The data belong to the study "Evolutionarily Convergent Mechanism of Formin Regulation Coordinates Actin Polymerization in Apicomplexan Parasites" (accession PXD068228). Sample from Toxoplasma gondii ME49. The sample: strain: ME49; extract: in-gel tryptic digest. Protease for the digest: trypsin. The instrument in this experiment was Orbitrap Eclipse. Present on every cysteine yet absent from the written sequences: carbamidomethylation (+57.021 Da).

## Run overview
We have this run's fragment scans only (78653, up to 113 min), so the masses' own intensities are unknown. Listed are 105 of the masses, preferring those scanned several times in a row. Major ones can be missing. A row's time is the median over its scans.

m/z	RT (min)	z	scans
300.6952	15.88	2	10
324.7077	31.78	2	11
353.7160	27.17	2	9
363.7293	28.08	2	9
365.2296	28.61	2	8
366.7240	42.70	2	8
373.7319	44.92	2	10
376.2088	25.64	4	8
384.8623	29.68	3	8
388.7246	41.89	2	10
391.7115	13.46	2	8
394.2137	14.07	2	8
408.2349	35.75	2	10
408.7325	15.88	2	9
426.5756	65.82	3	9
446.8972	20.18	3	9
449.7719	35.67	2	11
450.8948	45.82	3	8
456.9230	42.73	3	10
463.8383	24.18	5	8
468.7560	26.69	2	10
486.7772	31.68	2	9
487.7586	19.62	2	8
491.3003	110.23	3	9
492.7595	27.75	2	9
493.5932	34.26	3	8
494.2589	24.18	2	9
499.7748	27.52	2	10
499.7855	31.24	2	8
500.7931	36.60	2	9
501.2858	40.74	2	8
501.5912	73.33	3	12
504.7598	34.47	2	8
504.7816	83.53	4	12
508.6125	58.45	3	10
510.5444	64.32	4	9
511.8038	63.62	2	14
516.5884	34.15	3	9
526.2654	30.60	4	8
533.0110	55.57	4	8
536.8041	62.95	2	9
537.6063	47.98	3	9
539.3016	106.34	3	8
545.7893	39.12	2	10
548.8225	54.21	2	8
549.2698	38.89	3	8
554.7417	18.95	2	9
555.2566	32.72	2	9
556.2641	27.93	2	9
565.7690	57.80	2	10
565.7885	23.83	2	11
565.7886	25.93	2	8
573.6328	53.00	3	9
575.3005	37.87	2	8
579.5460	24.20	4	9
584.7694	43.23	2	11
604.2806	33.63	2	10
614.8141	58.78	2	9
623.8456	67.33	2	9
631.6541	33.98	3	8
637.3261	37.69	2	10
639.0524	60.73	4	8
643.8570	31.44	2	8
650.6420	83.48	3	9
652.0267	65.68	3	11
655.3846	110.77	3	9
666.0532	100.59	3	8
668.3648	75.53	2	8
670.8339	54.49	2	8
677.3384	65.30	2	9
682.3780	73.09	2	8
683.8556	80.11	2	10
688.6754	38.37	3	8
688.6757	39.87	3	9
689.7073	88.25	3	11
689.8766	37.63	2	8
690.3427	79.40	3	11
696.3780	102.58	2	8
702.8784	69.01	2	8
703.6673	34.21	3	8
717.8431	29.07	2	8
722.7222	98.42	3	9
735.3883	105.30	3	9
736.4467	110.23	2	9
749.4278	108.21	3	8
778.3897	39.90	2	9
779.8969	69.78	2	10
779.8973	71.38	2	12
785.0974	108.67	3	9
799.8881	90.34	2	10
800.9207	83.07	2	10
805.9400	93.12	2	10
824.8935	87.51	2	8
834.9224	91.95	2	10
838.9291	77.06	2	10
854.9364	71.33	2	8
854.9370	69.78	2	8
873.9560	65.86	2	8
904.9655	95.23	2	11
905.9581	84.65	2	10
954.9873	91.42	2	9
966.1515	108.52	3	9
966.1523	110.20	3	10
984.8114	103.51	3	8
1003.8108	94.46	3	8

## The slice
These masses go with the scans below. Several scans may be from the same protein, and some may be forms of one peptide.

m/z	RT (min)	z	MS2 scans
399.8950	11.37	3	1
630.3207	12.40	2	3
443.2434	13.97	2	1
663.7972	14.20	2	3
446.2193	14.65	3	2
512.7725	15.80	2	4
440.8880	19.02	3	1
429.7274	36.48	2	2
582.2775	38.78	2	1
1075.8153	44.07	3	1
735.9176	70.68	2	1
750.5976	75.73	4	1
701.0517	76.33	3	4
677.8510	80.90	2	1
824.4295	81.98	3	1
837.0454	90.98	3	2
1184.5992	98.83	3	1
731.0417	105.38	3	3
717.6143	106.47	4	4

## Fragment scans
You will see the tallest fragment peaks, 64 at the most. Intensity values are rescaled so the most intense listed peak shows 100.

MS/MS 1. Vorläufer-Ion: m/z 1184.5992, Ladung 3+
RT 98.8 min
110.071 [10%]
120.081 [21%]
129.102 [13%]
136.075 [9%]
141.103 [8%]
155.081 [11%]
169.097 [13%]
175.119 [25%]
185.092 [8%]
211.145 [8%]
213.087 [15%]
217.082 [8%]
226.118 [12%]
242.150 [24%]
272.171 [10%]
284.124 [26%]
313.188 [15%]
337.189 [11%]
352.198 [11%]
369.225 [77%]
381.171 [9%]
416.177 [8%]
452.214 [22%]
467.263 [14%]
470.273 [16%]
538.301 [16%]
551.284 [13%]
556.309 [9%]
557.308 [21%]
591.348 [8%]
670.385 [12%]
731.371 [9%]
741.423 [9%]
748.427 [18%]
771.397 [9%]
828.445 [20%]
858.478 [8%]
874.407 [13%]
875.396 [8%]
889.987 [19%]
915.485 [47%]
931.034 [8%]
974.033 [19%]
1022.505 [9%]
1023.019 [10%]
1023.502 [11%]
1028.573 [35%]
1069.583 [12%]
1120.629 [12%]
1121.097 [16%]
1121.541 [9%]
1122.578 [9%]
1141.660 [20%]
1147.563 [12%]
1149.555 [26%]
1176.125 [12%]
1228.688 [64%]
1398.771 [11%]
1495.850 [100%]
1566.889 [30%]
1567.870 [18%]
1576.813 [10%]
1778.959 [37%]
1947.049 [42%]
Assigned peaks: 141.10 -> internal AP-CO | 155.08 -> internal PG | 169.10 -> internal AP | 175.12 -> y1 | 185.09 -> internal PD-CO | 213.09 -> internal PD | 217.08 -> internal SE | 226.12 -> internal APG | 242.15 -> b3 | 272.17 -> y2 | 284.12 -> internal APD | 313.19 -> b4 | 337.19 -> internal APAP | 352.20 -> y3-NH3 | 369.23 -> y3 | 452.21 -> internal PAPDA | 467.26 -> b6-H2O | 470.27 -> y4 | 538.30 -> b7-H2O | 551.28 -> internal PDAPGI | 556.31 -> b7 | 557.31 -> y5 | 670.39 -> y6 | 741.42 -> y7 | 748.43 -> y15++ | 771.40 -> b10 | 828.45 -> y8 | 889.99 -> y18++ | 915.49 -> y9 | 974.03 -> y20++ | 1028.57 -> y10 | 1141.66 -> y11 | 1228.69 -> y12 | 1495.85 -> y15 | 1566.89 -> y16 | 1778.96 -> y18 | 1947.05 -> y20
Potential peptides:
1. AVAAATASGAGSSSASEASAPAPDAPGISLLSSALSTPPR (high, 99%)
From: Ras family protein (TGME49_249170, A0A125YIX5)

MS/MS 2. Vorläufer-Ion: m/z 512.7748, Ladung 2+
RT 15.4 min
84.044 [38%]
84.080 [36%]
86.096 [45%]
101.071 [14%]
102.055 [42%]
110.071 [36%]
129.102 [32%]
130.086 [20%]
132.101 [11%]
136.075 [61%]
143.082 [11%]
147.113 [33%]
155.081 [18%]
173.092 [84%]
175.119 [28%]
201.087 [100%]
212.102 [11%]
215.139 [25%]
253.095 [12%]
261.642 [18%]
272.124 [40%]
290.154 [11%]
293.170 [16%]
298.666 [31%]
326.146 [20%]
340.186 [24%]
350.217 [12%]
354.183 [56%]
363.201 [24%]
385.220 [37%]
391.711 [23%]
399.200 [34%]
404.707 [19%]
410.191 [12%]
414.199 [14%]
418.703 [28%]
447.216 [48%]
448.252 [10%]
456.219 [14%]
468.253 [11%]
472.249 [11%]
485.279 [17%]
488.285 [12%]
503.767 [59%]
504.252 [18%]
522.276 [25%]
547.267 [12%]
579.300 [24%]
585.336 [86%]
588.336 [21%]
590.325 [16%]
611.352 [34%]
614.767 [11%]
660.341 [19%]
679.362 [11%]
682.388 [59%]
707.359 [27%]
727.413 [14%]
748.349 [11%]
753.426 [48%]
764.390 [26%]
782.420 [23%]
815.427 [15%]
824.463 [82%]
Assigned peaks: 84.04 -> imm(E-H2O) | 84.08 -> imm(K-NH3) | 86.10 -> imm(L/I) | 102.06 -> imm(E) | 110.07 -> imm(H) | 129.10 -> y1-H2O | 130.09 -> y1-NH3 | 147.11 -> y1 | 173.09 -> a2 | 201.09 -> b2 | 272.12 -> b3 | 350.22 -> internal VLH | 399.20 -> y3 | 414.20 -> b5 | 468.25 -> y9-H2O++ | 503.77 -> parent-H2O++ | 611.35 -> y5 | 682.39 -> y6 | 753.43 -> y7 | 824.46 -> y8
Potential peptides:
1. AEAAAVLHDK (high, 99%)
From: Ras family protein (TGME49_249170, A0A125YIX5)

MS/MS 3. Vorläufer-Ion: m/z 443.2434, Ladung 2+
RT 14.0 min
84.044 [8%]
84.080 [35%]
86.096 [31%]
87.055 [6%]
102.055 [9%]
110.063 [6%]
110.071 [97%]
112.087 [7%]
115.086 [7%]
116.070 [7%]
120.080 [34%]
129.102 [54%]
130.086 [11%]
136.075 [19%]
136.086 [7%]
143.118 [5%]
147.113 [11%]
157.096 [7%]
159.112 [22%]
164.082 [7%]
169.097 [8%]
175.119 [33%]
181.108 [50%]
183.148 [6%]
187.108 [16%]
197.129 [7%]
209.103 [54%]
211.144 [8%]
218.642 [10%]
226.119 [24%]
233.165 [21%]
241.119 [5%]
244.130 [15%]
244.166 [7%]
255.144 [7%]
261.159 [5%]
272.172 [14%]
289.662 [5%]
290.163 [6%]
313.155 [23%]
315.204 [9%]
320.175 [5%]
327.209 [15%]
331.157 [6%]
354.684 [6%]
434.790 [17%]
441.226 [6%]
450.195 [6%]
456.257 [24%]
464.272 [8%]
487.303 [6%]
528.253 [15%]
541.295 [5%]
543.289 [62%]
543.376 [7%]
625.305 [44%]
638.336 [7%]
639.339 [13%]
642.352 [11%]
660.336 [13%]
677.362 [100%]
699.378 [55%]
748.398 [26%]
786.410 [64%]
Assigned peaks: 112.09 -> imm(R-NH3) | 159.11 -> a2 | 169.10 -> b2-H2O | 175.12 -> y1 | 187.11 -> b2 | 226.12 -> b3-H2O | 244.13 -> b3 | 255.14 -> y2-NH3 | 272.17 -> y2 | 456.26 -> y4 | 543.29 -> y5 | 642.35 -> y6 | 699.38 -> y7 | 786.41 -> y8
Potential peptides:
1. VSGVSPSPR (high, 99%)
From: Ras family protein (TGME49_249170, A0A125YIX5)

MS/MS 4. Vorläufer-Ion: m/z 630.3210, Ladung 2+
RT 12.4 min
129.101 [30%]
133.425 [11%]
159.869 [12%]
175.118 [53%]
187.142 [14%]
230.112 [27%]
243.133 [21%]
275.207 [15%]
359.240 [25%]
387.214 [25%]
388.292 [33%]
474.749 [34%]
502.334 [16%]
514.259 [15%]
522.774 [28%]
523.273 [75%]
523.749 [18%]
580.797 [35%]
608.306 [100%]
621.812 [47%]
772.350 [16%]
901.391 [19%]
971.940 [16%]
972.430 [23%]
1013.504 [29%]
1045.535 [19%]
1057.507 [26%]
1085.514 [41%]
Assigned peaks: 175.12 -> y1 | 230.11 -> b2 | 359.24 -> y3 | 387.21 -> y6++ | 621.81 -> parent-NH3++ | 772.35 -> b6 | 901.39 -> b7 | 972.43 -> b8 | 1013.50 -> y8-NH3 | 1085.51 -> b9
Potential peptides:
1. TQQEREEALR (high, 99%)
From: RNA helicase (DDX3X, A0A125YSI7)

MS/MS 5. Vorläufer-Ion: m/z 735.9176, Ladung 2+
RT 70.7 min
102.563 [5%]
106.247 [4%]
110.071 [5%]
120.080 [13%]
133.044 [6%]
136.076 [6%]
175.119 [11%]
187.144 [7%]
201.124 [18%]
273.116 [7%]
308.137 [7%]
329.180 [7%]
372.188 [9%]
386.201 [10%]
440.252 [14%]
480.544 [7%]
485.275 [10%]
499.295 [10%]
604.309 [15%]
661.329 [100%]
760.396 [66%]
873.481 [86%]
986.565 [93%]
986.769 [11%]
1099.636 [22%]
Assigned peaks: 175.12 -> y1 | 372.19 -> b4 | 386.20 -> internal GSQL | 485.28 -> b5 | 604.31 -> y6 | 661.33 -> y7 | 760.40 -> y8 | 873.48 -> y9 | 986.57 -> y10
Potential peptides:
1. VGSQLLLVGGVGSER (high, 99%)
From: Ras family protein (TGME49_249170, A0A125YIX5)

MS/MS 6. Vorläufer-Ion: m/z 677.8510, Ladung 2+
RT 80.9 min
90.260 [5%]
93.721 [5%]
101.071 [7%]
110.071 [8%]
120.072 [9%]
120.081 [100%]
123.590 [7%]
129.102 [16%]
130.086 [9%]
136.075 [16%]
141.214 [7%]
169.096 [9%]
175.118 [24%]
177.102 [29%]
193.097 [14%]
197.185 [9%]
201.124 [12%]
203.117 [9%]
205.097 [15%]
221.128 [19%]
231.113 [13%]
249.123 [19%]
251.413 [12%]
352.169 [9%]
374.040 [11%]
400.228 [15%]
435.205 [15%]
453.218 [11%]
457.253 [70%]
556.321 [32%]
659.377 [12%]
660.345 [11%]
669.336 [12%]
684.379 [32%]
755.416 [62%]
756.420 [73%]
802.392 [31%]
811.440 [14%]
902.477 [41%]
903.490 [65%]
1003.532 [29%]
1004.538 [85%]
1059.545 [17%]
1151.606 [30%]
Assigned peaks: 101.07 -> imm(Q) | 120.08 -> imm(F) | 175.12 -> y1 | 177.10 -> a2 | 205.10 -> b2 | 221.13 -> internal FT-CO | 231.11 -> internal FT-H2O | 249.12 -> internal FT | 352.17 -> b3 | 400.23 -> y3 | 435.21 -> b4-H2O | 453.22 -> b4 | 457.25 -> y4 | 556.32 -> y5 | 669.34 -> parent-NH3++ | 684.38 -> y6 | 755.42 -> y7 | 902.48 -> y8 | 1003.53 -> y9
Potential peptides:
1. GFFTFAQVGPQR (high, 99%)
From: Ras family protein (TGME49_249170, A0A125YIX5)

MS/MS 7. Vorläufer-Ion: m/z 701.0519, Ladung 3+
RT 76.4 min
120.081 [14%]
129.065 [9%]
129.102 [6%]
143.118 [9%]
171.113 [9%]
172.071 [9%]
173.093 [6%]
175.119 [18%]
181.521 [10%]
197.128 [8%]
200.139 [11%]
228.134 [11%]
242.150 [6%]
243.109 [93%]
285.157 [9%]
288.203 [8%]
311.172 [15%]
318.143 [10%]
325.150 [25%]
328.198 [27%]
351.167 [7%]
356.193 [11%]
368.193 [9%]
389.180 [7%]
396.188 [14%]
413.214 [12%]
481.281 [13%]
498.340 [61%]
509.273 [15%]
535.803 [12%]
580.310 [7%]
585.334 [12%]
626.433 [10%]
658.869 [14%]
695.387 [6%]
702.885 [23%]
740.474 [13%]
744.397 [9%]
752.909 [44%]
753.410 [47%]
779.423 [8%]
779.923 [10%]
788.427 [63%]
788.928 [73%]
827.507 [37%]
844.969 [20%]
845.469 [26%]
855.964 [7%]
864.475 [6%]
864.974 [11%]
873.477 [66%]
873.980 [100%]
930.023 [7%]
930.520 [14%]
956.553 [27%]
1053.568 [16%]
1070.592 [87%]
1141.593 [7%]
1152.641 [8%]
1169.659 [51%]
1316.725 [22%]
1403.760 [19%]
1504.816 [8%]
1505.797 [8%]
Assigned peaks: 120.08 -> imm(F) | 129.07 -> b2 | 143.12 -> internal LG-CO | 171.11 -> internal LG | 172.07 -> internal GN | 173.09 -> internal AT | 175.12 -> y1 | 200.14 -> internal NL-CO | 228.13 -> internal NL | 242.15 -> internal GLA | 243.11 -> b3 | 285.16 -> internal GNL | 288.20 -> y2 | 328.20 -> a4 | 356.19 -> b4 | 396.19 -> b5-NH3 | 413.21 -> b5 | 498.34 -> y4 | 509.27 -> b6-NH3 | 535.80 -> y9++ | 580.31 -> b7-NH3 | 585.33 -> y10++ | 626.43 -> y5 | 658.87 -> y11++ | 740.47 -> y6 | 744.40 -> y13-NH3++ | 752.91 -> y13++ | 753.41 -> y13++ isotope | 779.42 -> y14-H2O++ | 779.92 -> y14-H2O++ isotope | 788.43 -> y14++ | 788.93 -> y14++ isotope | 827.51 -> y7 | 844.97 -> y15++ | 845.47 -> y15++ isotope | 864.48 -> y16-H2O++ | 864.97 -> y16-NH3++ | 873.48 -> y16++ | 873.98 -> y16++ isotope | 930.02 -> y17++ | 930.52 -> y17++ isotope | 956.55 -> y8 | 1053.57 -> y9-NH3 | 1070.59 -> y9 | 1152.64 -> y10-NH3 | 1169.66 -> y10 | 1316.73 -> y11 | 1403.76 -> y12 | 1504.82 -> y13
Potential peptides:
1. AGNLGLATSFVNESNKPILR (high, 99%)
From: RNA helicase (DDX3X, A0A125YSI7)

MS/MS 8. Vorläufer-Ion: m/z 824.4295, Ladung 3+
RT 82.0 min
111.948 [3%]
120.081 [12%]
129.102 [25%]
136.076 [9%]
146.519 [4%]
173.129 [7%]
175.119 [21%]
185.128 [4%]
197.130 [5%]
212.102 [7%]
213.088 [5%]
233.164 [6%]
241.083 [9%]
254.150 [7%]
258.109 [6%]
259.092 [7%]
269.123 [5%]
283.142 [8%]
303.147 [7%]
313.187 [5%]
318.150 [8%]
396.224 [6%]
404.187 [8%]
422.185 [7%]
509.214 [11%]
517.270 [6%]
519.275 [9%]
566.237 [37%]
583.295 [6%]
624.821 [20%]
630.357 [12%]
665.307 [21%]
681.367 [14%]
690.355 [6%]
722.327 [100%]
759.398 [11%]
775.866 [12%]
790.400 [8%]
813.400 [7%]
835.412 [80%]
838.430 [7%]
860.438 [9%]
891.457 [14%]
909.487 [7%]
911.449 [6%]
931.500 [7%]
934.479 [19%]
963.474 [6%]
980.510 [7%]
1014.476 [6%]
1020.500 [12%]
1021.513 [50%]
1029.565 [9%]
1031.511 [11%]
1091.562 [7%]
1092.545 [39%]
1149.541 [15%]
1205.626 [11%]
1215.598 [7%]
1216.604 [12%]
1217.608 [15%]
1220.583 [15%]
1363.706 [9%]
Assigned peaks: 175.12 -> y1 | 185.13 -> internal AL | 212.10 -> internal PN | 258.11 -> internal GEA | 283.14 -> internal PNA | 396.22 -> internal PNAL | 422.19 -> y3 | 509.21 -> y4 | 519.28 -> b11++ | 566.24 -> y5 | 583.30 -> b13++ | 624.82 -> b14-H2O++ | 665.31 -> y6 | 681.37 -> b15-H2O++ | 722.33 -> y7 | 835.41 -> y8 | 909.49 -> b9 | 934.48 -> y9 | 980.51 -> b10 | 1020.50 -> b11-NH3 | 1021.51 -> y10 | 1091.56 -> b12-NH3 | 1092.55 -> y11 | 1205.63 -> y12 | 1363.71 -> y14
Potential peptides:
1. QAKPNALGEAGAGTLASVLGVGSSCR (high, 99%)
From: Ras family protein (TGME49_249170, A0A125YIX5)

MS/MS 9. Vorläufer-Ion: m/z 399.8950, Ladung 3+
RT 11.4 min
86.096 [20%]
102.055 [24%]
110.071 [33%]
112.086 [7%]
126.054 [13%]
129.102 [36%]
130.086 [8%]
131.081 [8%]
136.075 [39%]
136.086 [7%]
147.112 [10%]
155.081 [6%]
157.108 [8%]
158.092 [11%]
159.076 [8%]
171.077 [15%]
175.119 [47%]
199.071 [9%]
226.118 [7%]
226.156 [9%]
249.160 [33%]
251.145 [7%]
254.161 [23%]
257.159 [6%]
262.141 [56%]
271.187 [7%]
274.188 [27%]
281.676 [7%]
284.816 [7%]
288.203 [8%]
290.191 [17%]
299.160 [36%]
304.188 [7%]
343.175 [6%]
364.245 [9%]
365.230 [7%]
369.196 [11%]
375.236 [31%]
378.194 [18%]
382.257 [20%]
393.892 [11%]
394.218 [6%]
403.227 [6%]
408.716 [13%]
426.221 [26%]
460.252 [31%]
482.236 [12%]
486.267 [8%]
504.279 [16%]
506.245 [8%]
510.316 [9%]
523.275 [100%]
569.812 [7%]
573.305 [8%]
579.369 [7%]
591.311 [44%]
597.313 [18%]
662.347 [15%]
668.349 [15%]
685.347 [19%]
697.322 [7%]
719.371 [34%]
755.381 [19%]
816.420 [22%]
Assigned peaks: 102.06 -> imm(E) | 112.09 -> imm(R-NH3) | 157.11 -> y1-H2O | 158.09 -> y1-NH3 | 175.12 -> y1 | 226.12 -> internal PGA | 254.16 -> b2 | 257.16 -> y2-NH3 | 274.19 -> y2 | 304.19 -> b6++ | 364.25 -> b3-H2O | 365.23 -> b3-NH3 | 375.24 -> y3 | 382.26 -> b3 | 393.89 -> parent-H2O+++ | 394.22 -> parent-NH3+++ | 408.72 -> y8++ | 486.27 -> y4-H2O | 504.28 -> y4 | 573.31 -> y5-H2O | 591.31 -> y5 | 662.35 -> y6 | 719.37 -> y7 | 816.42 -> y8
Potential peptides:
1. RPKPGASETVR (high, 99%)
From: Ras family protein (TGME49_249170, A0A125YIX5)

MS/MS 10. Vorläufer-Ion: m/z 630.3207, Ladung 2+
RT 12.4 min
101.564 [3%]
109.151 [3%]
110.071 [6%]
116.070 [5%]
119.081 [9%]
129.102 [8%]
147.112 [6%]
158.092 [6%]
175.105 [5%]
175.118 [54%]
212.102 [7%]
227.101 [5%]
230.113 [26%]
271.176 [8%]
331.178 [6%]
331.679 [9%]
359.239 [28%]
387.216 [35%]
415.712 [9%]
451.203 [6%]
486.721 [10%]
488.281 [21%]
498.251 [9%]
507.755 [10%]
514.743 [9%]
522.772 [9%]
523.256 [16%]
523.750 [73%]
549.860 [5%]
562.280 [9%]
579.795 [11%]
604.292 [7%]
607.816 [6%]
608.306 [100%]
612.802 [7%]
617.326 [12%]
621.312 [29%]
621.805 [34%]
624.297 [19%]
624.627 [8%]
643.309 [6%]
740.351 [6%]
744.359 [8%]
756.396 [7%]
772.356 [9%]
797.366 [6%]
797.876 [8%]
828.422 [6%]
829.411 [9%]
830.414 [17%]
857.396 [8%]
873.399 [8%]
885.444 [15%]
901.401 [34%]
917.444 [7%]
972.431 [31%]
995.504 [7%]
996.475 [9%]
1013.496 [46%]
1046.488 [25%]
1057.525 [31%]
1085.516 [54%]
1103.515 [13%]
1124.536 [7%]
The same precursor as scan 4 and at about the same time. Recurring here: scan 4's b2, b6, b7, b8, b9, y1, y3 and y6++.
Assigned peaks: 158.09 -> y1-NH3 | 175.12 -> y1 | 212.10 -> b2-H2O | 230.11 -> b2 | 271.18 -> y2-NH3 | 359.24 -> y3 | 387.22 -> y6++ | 451.20 -> b7++ | 486.72 -> b8++ | 488.28 -> y4 | 579.80 -> y9++ | 617.33 -> y5 | 621.31 -> parent-H2O++ | 621.81 -> parent-NH3++ | 643.31 -> b5 | 744.36 -> a6 | 756.40 -> y6-NH3 | 772.36 -> b6 | 873.40 -> a7 | 885.44 -> y7-NH3 | 901.40 -> b7 | 972.43 -> b8 | 1013.50 -> y8-NH3 | 1057.53 -> a9 | 1085.52 -> b9
Potential peptides:
1. TQQEREEALR (high, 99%)
From: RNA helicase (DDX3X, A0A125YSI7)

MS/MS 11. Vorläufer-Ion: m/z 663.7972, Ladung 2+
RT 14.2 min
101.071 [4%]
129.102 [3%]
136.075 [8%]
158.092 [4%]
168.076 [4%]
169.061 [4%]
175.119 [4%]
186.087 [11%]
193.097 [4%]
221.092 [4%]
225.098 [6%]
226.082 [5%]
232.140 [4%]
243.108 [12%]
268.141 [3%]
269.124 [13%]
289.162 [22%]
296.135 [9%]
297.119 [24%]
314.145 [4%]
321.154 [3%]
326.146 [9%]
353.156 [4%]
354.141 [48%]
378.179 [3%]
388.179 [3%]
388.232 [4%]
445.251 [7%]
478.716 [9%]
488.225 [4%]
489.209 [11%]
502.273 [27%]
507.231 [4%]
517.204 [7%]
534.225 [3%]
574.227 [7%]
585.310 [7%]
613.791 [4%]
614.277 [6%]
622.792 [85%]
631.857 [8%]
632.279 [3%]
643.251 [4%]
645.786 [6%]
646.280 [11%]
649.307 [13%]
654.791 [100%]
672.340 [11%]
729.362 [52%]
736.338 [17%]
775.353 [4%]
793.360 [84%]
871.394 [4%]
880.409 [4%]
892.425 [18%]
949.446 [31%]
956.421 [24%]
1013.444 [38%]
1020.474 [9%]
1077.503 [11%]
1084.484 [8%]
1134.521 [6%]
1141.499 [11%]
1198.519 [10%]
Assigned peaks: 101.07 -> a1 | 136.08 -> imm(Y) | 158.09 -> a2 | 168.08 -> b2-H2O | 169.06 -> b2-NH3 | 175.12 -> y1 | 186.09 -> b2 | 193.10 -> internal GY-CO | 221.09 -> internal GY | 225.10 -> b3-H2O | 226.08 -> b3-NH3 | 232.14 -> y2 | 243.11 -> b3 | 289.16 -> y3 | 296.14 -> b4-H2O | 297.12 -> b4-NH3 | 314.15 -> b4 | 353.16 -> b5-H2O | 354.14 -> b5-NH3 | 388.18 -> y9-H2O++ | 388.23 -> y4 | 445.25 -> y5 | 478.72 -> y10++ | 502.27 -> y6 | 507.23 -> y11++ | 517.20 -> b6-NH3 | 534.23 -> b6 | 574.23 -> b7-NH3 | 585.31 -> y7-CH4SO | 632.28 -> y7-NH3 | 649.31 -> y7 | 654.79 -> parent-H2O++ | 672.34 -> y8-CH4SO | 729.36 -> y9-CH4SO | 736.34 -> y8 | 775.35 -> y9-H2O | 793.36 -> y9 | 892.43 -> y10-CH4SO | 949.45 -> y11-CH4SO | 956.42 -> y10 | 1013.44 -> y11 | 1077.50 -> y13-CH4SO | 1084.48 -> y12 | 1134.52 -> y14-CH4SO | 1141.50 -> y13 | 1198.52 -> y14
Potential peptides:
1. QGGAGYGSM(+15.99)GGVGGR (high, 99%)
From: RNA helicase (DDX3X, A0A125YSI7)

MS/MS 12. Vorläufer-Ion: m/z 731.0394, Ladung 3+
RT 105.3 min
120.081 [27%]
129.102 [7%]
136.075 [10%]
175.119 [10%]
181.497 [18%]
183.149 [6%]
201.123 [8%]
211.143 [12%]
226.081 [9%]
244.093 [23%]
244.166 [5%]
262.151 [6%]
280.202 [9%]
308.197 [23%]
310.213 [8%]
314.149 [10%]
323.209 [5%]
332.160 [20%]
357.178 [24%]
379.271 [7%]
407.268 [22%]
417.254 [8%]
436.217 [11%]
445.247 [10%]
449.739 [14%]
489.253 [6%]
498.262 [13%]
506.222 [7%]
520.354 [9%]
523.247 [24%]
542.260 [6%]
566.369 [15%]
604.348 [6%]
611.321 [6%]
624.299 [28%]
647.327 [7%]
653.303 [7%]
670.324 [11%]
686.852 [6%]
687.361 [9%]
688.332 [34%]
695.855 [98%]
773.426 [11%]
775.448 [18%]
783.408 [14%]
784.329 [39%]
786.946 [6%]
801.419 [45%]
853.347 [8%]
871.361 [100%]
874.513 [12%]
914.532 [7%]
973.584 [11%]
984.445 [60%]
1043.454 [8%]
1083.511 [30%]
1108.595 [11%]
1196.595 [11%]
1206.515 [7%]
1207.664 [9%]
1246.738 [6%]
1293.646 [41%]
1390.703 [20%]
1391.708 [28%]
Assigned peaks: 120.08 -> imm(F) | 175.12 -> y1 | 183.15 -> internal IP-CO | 201.12 -> internal LS | 211.14 -> internal IP | 226.08 -> b2-H2O | 244.09 -> b2 | 262.15 -> y2 | 308.20 -> internal LPP | 310.21 -> internal PLV | 332.16 -> y3-NH3 | 357.18 -> b3 | 407.27 -> internal PPLV | 436.22 -> y4 | 445.25 -> internal IPSF | 506.22 -> y5-NH3 | 520.35 -> internal PPLVL | 523.25 -> y5 | 542.26 -> y10++ | 624.30 -> y6 | 647.33 -> y12++ | 670.32 -> b6-H2O | 686.85 -> y13-H2O++ | 688.33 -> b6 | 695.86 -> y13++ | 773.43 -> a7 | 783.41 -> b7-H2O | 784.33 -> y7 | 801.42 -> b7 | 853.35 -> y8-H2O | 871.36 -> y8 | 984.45 -> y9 | 1083.51 -> y10 | 1108.60 -> b10 | 1196.60 -> y11 | 1207.66 -> b11 | 1293.65 -> y12 | 1390.70 -> y13 | 1391.71 -> y13 isotope
Potential peptides:
1. QDIPSFLPPLVLSCTSSSSR (high, 99%)
From: RNA helicase (DDX3X, A0A125YSI7)

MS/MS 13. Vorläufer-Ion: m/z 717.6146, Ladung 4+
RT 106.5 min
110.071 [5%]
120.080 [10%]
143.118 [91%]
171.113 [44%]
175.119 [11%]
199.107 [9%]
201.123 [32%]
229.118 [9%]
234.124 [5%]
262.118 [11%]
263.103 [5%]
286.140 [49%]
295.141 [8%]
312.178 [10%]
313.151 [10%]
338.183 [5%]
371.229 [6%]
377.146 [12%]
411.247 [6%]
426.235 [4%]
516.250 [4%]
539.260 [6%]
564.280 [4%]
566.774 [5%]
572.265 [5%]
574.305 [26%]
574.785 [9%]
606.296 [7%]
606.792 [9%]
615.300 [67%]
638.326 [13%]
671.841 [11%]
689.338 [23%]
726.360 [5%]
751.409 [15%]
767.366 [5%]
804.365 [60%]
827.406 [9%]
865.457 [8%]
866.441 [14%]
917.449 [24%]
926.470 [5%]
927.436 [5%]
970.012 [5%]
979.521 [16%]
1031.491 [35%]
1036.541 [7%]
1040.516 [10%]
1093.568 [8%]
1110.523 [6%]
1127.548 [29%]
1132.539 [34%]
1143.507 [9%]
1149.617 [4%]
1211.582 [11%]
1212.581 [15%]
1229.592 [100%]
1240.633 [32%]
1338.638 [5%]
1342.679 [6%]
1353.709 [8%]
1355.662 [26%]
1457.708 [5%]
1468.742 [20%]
Assigned peaks: 110.07 -> imm(H) | 120.08 -> imm(F) | 143.12 -> a2 | 171.11 -> b2 | 175.12 -> y1 | 199.11 -> internal PT | 201.12 -> internal IS | 229.12 -> internal LD | 234.12 -> internal NF-CO | 262.12 -> internal NF | 263.10 -> internal FD | 286.14 -> b3 | 295.14 -> internal PTN-H2O | 312.18 -> y2 | 313.15 -> internal PTN | 338.18 -> internal VTH | 377.15 -> internal NFD | 411.25 -> y3 | 426.24 -> internal LPTN | 516.25 -> y8++ | 566.77 -> y9++ | 574.31 -> y4 | 606.30 -> y10-H2O++ | 606.79 -> y10-NH3++ | 615.30 -> y10++ | 671.84 -> y11++ | 689.34 -> y5 | 804.37 -> y6 | 917.45 -> y7 | 1031.49 -> y8 | 1036.54 -> b10 | 1132.54 -> y9 | 1149.62 -> b11 | 1211.58 -> y10-H2O | 1212.58 -> y10-H2O isotope | 1229.59 -> y10 | 1342.68 -> y11 | 1457.71 -> y12
Potential peptides:
1. GLDISNVTHVINFDLPTNIDDYVHR (high, 99%)
From: RNA helicase (DDX3X, A0A125YSI7)

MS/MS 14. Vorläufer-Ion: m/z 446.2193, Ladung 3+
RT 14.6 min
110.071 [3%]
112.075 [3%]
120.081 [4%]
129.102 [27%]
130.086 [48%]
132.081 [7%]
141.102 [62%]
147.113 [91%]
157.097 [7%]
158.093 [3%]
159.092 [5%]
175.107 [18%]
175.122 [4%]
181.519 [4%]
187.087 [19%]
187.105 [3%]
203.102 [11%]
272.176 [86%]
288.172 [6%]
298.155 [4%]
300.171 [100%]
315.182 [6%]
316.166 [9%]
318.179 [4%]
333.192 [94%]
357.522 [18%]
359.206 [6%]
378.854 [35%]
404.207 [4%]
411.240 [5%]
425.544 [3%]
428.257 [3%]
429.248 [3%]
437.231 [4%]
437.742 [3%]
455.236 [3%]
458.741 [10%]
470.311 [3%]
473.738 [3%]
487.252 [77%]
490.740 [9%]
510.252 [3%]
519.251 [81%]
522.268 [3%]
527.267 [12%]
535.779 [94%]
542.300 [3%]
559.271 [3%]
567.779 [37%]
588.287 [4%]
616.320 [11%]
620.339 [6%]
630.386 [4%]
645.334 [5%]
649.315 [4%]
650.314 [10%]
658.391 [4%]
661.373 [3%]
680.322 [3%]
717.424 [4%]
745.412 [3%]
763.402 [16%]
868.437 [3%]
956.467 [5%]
Assigned peaks: 120.08 -> imm(F) | 158.09 -> y1-NH3 | 175.11 -> a2 | 175.12 -> y1 | 203.10 -> b2 | 378.85 -> y11+++ | 458.74 -> y9-CH4SO++ | 487.25 -> y10-CH4SO++ | 490.74 -> y9++ | 510.25 -> y10-H2O++ | 519.25 -> y10++ | 535.78 -> y11-CH4SO++ | 559.27 -> y11-NH3++ | 567.78 -> y11++ | 616.32 -> y6-CH4SO | 680.32 -> y6
Potential peptides:
1. TTPGGSRPM(+15.99)GGFR (fairly high, 90%)
From: RNA helicase (DDX3X, A0A125YSI7)

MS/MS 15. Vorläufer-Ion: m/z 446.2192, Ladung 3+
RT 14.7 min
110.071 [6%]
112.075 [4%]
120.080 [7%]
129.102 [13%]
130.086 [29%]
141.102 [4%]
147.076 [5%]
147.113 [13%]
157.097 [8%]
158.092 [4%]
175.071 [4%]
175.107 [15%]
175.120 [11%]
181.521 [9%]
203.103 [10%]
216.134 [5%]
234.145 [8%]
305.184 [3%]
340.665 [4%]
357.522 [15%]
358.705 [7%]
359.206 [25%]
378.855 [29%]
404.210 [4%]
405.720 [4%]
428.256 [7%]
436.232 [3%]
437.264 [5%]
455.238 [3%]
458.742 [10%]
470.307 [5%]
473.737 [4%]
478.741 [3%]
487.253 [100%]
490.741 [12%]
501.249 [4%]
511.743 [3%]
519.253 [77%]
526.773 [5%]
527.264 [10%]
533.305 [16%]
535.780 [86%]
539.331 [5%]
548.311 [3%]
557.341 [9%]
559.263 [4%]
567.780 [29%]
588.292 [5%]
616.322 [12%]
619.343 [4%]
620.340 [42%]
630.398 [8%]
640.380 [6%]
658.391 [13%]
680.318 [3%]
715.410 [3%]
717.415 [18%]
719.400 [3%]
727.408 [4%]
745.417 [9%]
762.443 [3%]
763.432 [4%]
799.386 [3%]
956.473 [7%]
The same precursor as scan 14 and at about the same time. The peaks in common include scan 14's b2, y1, y6, y9++, y10++, y11++ and y11+++.
Assigned peaks: 120.08 -> imm(F) | 158.09 -> y1-NH3 | 175.11 -> a2 | 175.12 -> y1 | 203.10 -> b2 | 340.67 -> y6++ | 378.86 -> y11+++ | 436.23 -> y4 | 455.24 -> internal PGGSR | 458.74 -> y9-CH4SO++ | 487.25 -> y10-CH4SO++ | 490.74 -> y9++ | 519.25 -> y10++ | 535.78 -> y11-CH4SO++ | 559.26 -> y11-NH3++ | 567.78 -> y11++ | 616.32 -> y6-CH4SO | 680.32 -> y6
Potential peptides:
1. TTPGGSRPM(+15.99)GGFR (high, 99%)
From: RNA helicase (DDX3X, A0A125YSI7)

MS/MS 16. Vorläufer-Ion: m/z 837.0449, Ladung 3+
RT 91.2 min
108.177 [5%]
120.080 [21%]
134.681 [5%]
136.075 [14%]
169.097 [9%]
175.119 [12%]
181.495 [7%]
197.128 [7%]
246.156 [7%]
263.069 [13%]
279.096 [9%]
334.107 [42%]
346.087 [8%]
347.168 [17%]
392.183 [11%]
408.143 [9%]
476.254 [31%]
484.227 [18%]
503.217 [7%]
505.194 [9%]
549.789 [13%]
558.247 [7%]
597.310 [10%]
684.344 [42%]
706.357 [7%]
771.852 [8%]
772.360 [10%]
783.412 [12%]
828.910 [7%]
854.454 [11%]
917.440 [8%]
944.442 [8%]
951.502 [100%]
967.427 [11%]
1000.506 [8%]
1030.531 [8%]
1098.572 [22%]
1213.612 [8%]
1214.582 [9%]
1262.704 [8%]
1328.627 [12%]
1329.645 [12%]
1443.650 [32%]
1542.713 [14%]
Assigned peaks: 120.08 -> imm(F) | 136.08 -> imm(Y) | 169.10 -> internal PA | 175.12 -> y1 | 263.07 -> internal DM(+15.99) | 279.10 -> internal DY | 334.11 -> b3 | 346.09 -> internal DDD | 347.17 -> y3 | 392.18 -> internal DYL | 408.14 -> internal EDY | 476.25 -> y9++ | 484.23 -> y4 | 505.19 -> internal DM(+15.99)IE | 549.79 -> y10++ | 597.31 -> y5 | 684.34 -> y6 | 783.41 -> y7 | 854.45 -> y8 | 951.50 -> y9 | 1098.57 -> y10 | 1328.63 -> y12 | 1443.65 -> y13 | 1542.71 -> y14
Potential peptides:
1. ADM(+15.99)IEDYLVDDDFPAVSIHGDR (high, 99%)
From: RNA helicase (DDX3X, A0A125YSI7)

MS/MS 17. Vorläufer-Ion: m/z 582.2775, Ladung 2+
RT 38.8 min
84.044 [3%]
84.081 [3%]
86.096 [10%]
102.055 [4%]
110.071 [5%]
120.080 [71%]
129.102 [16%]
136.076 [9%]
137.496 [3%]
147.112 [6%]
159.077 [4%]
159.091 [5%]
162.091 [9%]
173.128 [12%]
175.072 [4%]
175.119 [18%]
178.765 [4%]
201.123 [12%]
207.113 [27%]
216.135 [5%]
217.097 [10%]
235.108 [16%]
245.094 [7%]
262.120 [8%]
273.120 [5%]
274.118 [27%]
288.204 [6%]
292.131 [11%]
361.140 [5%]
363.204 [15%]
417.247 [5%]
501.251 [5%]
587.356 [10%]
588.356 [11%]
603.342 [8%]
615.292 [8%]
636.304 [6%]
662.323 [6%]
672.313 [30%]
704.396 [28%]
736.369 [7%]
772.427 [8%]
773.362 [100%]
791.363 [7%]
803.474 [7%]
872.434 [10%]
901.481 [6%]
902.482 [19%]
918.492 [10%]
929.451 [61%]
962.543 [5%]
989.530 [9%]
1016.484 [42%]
Assigned peaks: 120.08 -> imm(F) | 136.08 -> imm(Y) | 159.08 -> internal TG | 173.13 -> internal VT-CO | 175.12 -> y1 | 201.12 -> internal VT | 207.11 -> a2 | 217.10 -> b2-H2O | 235.11 -> b2 | 273.12 -> internal TGN | 274.12 -> b3-H2O | 292.13 -> b3 | 501.25 -> y3 | 615.29 -> y4 | 672.31 -> y5 | 773.36 -> y6 | 872.43 -> y7 | 929.45 -> y8 | 1016.48 -> y9
Potential peptides:
1. FSGVTGNYYR (high, 99%)
From: Ras family protein (TGME49_249170, A0A125YIX5)

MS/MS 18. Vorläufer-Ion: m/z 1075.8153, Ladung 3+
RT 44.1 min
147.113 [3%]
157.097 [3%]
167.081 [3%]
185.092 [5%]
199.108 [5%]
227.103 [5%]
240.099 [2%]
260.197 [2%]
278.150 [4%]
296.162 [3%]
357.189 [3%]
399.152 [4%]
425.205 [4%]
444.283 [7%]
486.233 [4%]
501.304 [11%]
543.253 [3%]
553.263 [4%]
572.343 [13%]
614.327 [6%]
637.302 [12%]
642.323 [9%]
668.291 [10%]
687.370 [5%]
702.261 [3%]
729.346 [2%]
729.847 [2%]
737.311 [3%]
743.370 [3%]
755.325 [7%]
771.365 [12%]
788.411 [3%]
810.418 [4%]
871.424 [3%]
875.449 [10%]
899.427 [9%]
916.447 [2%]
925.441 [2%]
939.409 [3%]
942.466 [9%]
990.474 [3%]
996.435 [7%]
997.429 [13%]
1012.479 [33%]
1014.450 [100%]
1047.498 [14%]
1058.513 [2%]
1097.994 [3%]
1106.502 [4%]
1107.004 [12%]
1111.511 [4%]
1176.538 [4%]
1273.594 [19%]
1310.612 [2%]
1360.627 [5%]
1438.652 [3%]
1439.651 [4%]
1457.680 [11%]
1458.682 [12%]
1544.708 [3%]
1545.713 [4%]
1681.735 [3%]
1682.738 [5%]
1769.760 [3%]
Assigned peaks: 147.11 -> y1 | 157.10 -> internal GV | 167.08 -> internal SP-H2O | 185.09 -> internal SP | 199.11 -> internal PT | 227.10 -> internal PE | 260.20 -> y2 | 278.15 -> internal PPT-H2O | 296.16 -> internal PPT | 357.19 -> b3 | 399.15 -> internal PEGD | 425.21 -> internal PPTE | 444.28 -> y4 | 486.23 -> b4 | 501.30 -> y5 | 543.25 -> b5 | 553.26 -> internal PPTEQ | 572.34 -> y6 | 614.33 -> a6 | 637.30 -> y13++ | 642.32 -> b6 | 668.29 -> internal PPTEQD | 687.37 -> y7 | 729.35 -> y15++ | 729.85 -> y15++ isotope | 743.37 -> a7 | 771.37 -> b7 | 788.41 -> y8 | 871.42 -> a8 | 875.45 -> y9 | 899.43 -> b8 | 990.47 -> y10 | 996.44 -> b9-H2O | 997.43 -> b9-NH3 | 1014.45 -> b9 | 1047.50 -> y11 | 1097.99 -> y22-NH3++ | 1106.50 -> y22++ | 1111.51 -> b10 | 1176.54 -> y12 | 1273.59 -> y13 | 1360.63 -> y14 | 1438.65 -> b13 | 1439.65 -> b13 isotope | 1457.68 -> y15 | 1458.68 -> y15 isotope | 1544.71 -> y16 | 1545.71 -> y16 isotope | 1681.74 -> b15 | 1682.74 -> b15 isotope
Potential peptides:
1. RAEEGVEQDPPTEQDSPSPEGDSTDAGPSIK (high, 99%)
From: Ras family protein (TGME49_249170, A0A125YIX5)

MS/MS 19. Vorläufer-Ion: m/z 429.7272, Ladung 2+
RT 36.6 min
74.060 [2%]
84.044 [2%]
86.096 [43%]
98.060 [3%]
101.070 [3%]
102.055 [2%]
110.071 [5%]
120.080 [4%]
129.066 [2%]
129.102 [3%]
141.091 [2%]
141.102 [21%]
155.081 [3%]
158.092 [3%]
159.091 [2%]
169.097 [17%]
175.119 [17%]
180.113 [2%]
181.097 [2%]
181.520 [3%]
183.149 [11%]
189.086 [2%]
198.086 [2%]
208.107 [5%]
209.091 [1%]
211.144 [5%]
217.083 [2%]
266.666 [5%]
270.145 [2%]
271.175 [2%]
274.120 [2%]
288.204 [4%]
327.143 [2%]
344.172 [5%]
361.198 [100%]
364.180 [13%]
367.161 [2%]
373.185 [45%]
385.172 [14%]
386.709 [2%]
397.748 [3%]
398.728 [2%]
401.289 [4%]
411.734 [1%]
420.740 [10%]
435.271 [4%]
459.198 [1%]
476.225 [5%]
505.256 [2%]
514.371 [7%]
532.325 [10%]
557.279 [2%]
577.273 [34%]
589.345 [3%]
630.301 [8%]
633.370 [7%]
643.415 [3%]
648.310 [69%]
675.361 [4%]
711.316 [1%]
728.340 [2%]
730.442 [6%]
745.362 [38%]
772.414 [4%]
Assigned peaks: 74.06 -> imm(T) | 86.10 -> imm(L/I) | 141.10 -> internal PA-CO | 158.09 -> y1-NH3 | 159.09 -> imm(W) | 169.10 -> internal PA | 175.12 -> y1 | 183.15 -> a2 | 189.09 -> internal TD-CO | 211.14 -> b2 | 217.08 -> internal TD | 270.15 -> internal PAT | 344.17 -> y2-NH3 | 361.20 -> y2 | 364.18 -> y6-H2O++ | 373.19 -> y6++ | 385.17 -> internal PATD | 459.20 -> y3-NH3 | 476.23 -> y3 | 577.27 -> y4 | 630.30 -> y5-H2O | 648.31 -> y5 | 728.34 -> y6-NH3 | 745.36 -> y6
Potential peptides:
1. LPATDWR (high, 99%)
From: RNA helicase (DDX3X, A0A125YSI7)

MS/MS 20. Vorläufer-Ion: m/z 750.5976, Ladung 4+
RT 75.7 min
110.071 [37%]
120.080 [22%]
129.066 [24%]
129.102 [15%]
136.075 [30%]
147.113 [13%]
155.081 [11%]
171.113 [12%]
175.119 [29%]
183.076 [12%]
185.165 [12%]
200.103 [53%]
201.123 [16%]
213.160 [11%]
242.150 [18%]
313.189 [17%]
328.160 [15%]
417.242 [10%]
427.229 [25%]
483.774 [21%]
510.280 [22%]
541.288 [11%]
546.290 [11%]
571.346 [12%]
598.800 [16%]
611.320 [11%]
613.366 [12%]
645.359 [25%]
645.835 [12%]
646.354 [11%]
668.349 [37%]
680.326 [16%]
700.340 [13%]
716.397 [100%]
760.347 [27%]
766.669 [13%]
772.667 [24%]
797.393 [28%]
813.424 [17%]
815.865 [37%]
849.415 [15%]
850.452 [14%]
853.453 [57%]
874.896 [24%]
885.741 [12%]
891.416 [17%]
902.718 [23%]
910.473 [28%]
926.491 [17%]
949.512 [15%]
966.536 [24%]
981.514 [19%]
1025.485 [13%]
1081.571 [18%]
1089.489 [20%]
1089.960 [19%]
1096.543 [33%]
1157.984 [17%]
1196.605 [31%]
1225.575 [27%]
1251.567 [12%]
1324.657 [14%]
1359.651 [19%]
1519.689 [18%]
Assigned peaks: 110.07 -> imm(H) | 129.07 -> b2 | 136.08 -> imm(Y) | 171.11 -> internal AV | 175.12 -> y1 | 200.10 -> b3 | 242.15 -> internal QL | 313.19 -> internal AQL | 328.16 -> b4 | 417.24 -> y3 | 427.23 -> y7++ | 483.77 -> y8++ | 541.29 -> y9++ | 546.29 -> y4 | 598.80 -> y10++ | 645.36 -> y5 | 668.35 -> b7-NH3 | 680.33 -> y11++ | 716.40 -> y6 | 760.35 -> y12++ | 815.87 -> y13-NH3++ | 853.45 -> y7 | 874.90 -> y14++ | 891.42 -> y23+++ | 949.51 -> y8-NH3 | 966.54 -> y8 | 1081.57 -> y9 | 1089.49 -> y19++ | 1157.98 -> y20++ | 1196.61 -> y10 | 1251.57 -> b13 | 1359.65 -> y11 | 1519.69 -> y12
Potential peptides:
1. GAAQLLMHGGADETQCYDDLHAVELER (high, 99%)
From: Ras family protein (TGME49_249170, A0A125YIX5)

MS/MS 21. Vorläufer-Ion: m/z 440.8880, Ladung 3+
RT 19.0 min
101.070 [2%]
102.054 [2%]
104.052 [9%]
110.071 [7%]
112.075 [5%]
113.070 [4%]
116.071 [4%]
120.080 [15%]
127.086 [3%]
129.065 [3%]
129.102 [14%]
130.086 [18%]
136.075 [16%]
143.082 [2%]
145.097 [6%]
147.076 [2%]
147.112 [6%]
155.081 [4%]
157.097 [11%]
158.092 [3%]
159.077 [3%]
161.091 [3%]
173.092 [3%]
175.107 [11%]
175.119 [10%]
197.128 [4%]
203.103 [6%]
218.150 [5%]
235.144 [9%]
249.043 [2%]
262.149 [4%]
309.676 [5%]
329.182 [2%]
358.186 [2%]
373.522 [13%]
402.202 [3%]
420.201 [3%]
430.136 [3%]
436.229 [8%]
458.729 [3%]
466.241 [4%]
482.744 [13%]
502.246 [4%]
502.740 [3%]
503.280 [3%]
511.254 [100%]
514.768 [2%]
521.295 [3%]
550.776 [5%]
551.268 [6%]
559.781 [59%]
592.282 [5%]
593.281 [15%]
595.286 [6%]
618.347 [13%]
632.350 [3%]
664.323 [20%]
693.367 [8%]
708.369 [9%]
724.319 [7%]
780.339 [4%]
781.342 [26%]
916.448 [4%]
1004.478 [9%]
Relative to scan 15, the neutral mass is about 15.99 Da lighter. Shared peaks include scan 15's b2, y1 and y4. Moved by the same mass, divided by the ion's charge: scan 15's y6 to 664.32, y9++ to 482.74, y10++ to 511.25, y11++ to 559.78, y11+++ to 373.52.
Assigned peaks: 104.05 -> imm(M) | 120.08 -> imm(F) | 127.09 -> internal PG-CO | 155.08 -> internal PG | 158.09 -> y1-NH3 | 175.11 -> a2 | 175.12 -> y1 | 203.10 -> b2 | 358.19 -> internal GGSR | 373.52 -> y11+++ | 402.20 -> y7-NH3++ | 436.23 -> y4 | 482.74 -> y9++ | 502.25 -> y10-H2O++ | 502.74 -> y10-NH3++ | 511.25 -> y10++ | 550.78 -> y11-H2O++ | 551.27 -> y11-NH3++ | 559.78 -> y11++ | 664.32 -> y6 | 1004.48 -> y10-NH3
Potential peptides:
1. TTPGGSRPMGGFR (high, 99%)
From: RNA helicase (DDX3X, A0A125YSI7)

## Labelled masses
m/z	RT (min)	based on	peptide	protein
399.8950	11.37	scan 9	RPKPGASETVR	Ras family protein (A0A125YIX5)
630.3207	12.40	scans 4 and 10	TQQEREEALR	DDX3X
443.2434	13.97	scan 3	VSGVSPSPR	Ras family protein (A0A125YIX5)
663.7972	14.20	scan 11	QGGAGYGSM(+15.99)GGVGGR	DDX3X
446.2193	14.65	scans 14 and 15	TTPGGSRPM(+15.99)GGFR	DDX3X
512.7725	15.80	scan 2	AEAAAVLHDK	Ras family protein (A0A125YIX5)
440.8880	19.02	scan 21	TTPGGSRPMGGFR	DDX3X
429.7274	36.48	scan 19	LPATDWR	DDX3X
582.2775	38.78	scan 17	FSGVTGNYYR	Ras family protein (A0A125YIX5)
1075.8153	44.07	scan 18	RAEEGVEQDPPTEQDSPSPEGDSTDAGPSIK	Ras family protein (A0A125YIX5)
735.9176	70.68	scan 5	VGSQLLLVGGVGSER	Ras family protein (A0A125YIX5)
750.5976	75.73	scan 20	GAAQLLMHGGADETQCYDDLHAVELER	Ras family protein (A0A125YIX5)
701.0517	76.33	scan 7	AGNLGLATSFVNESNKPILR	DDX3X
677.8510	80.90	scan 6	GFFTFAQVGPQR	Ras family protein (A0A125YIX5)
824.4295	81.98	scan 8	QAKPNALGEAGAGTLASVLGVGSSCR	Ras family protein (A0A125YIX5)
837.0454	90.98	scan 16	ADM(+15.99)IEDYLVDDDFPAVSIHGDR	DDX3X
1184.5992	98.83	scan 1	AVAAATASGAGSSSASEASAPAPDAPGISLLSSALSTPPR	Ras family protein (A0A125YIX5)
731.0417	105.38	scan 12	QDIPSFLPPLVLSCTSSSSR	DDX3X
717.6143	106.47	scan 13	GLDISNVTHVINFDLPTNIDDYVHR	DDX3X

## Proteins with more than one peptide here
- Scans 1, 2, 3, 5, 6, 8, 9, 17, 18 and 20: 10 peptides of Ras family protein (TGME49_249170, A0A125YIX5). These scans cover residues 41-82, 235-274, 310-320, 352-363, 408-417, 445-470, 555-564 and 663-702 of its 771 residues.
- Scans 4, 7, 10, 11, 12, 13, 14, 15, 16, 19 and 21: 8 peptides of RNA helicase (DDX3X, A0A125YSI7). These scans cover residues 524-555, 574-598, 605-624, 635-654, 675-689 and 700-719 of its 734 residues.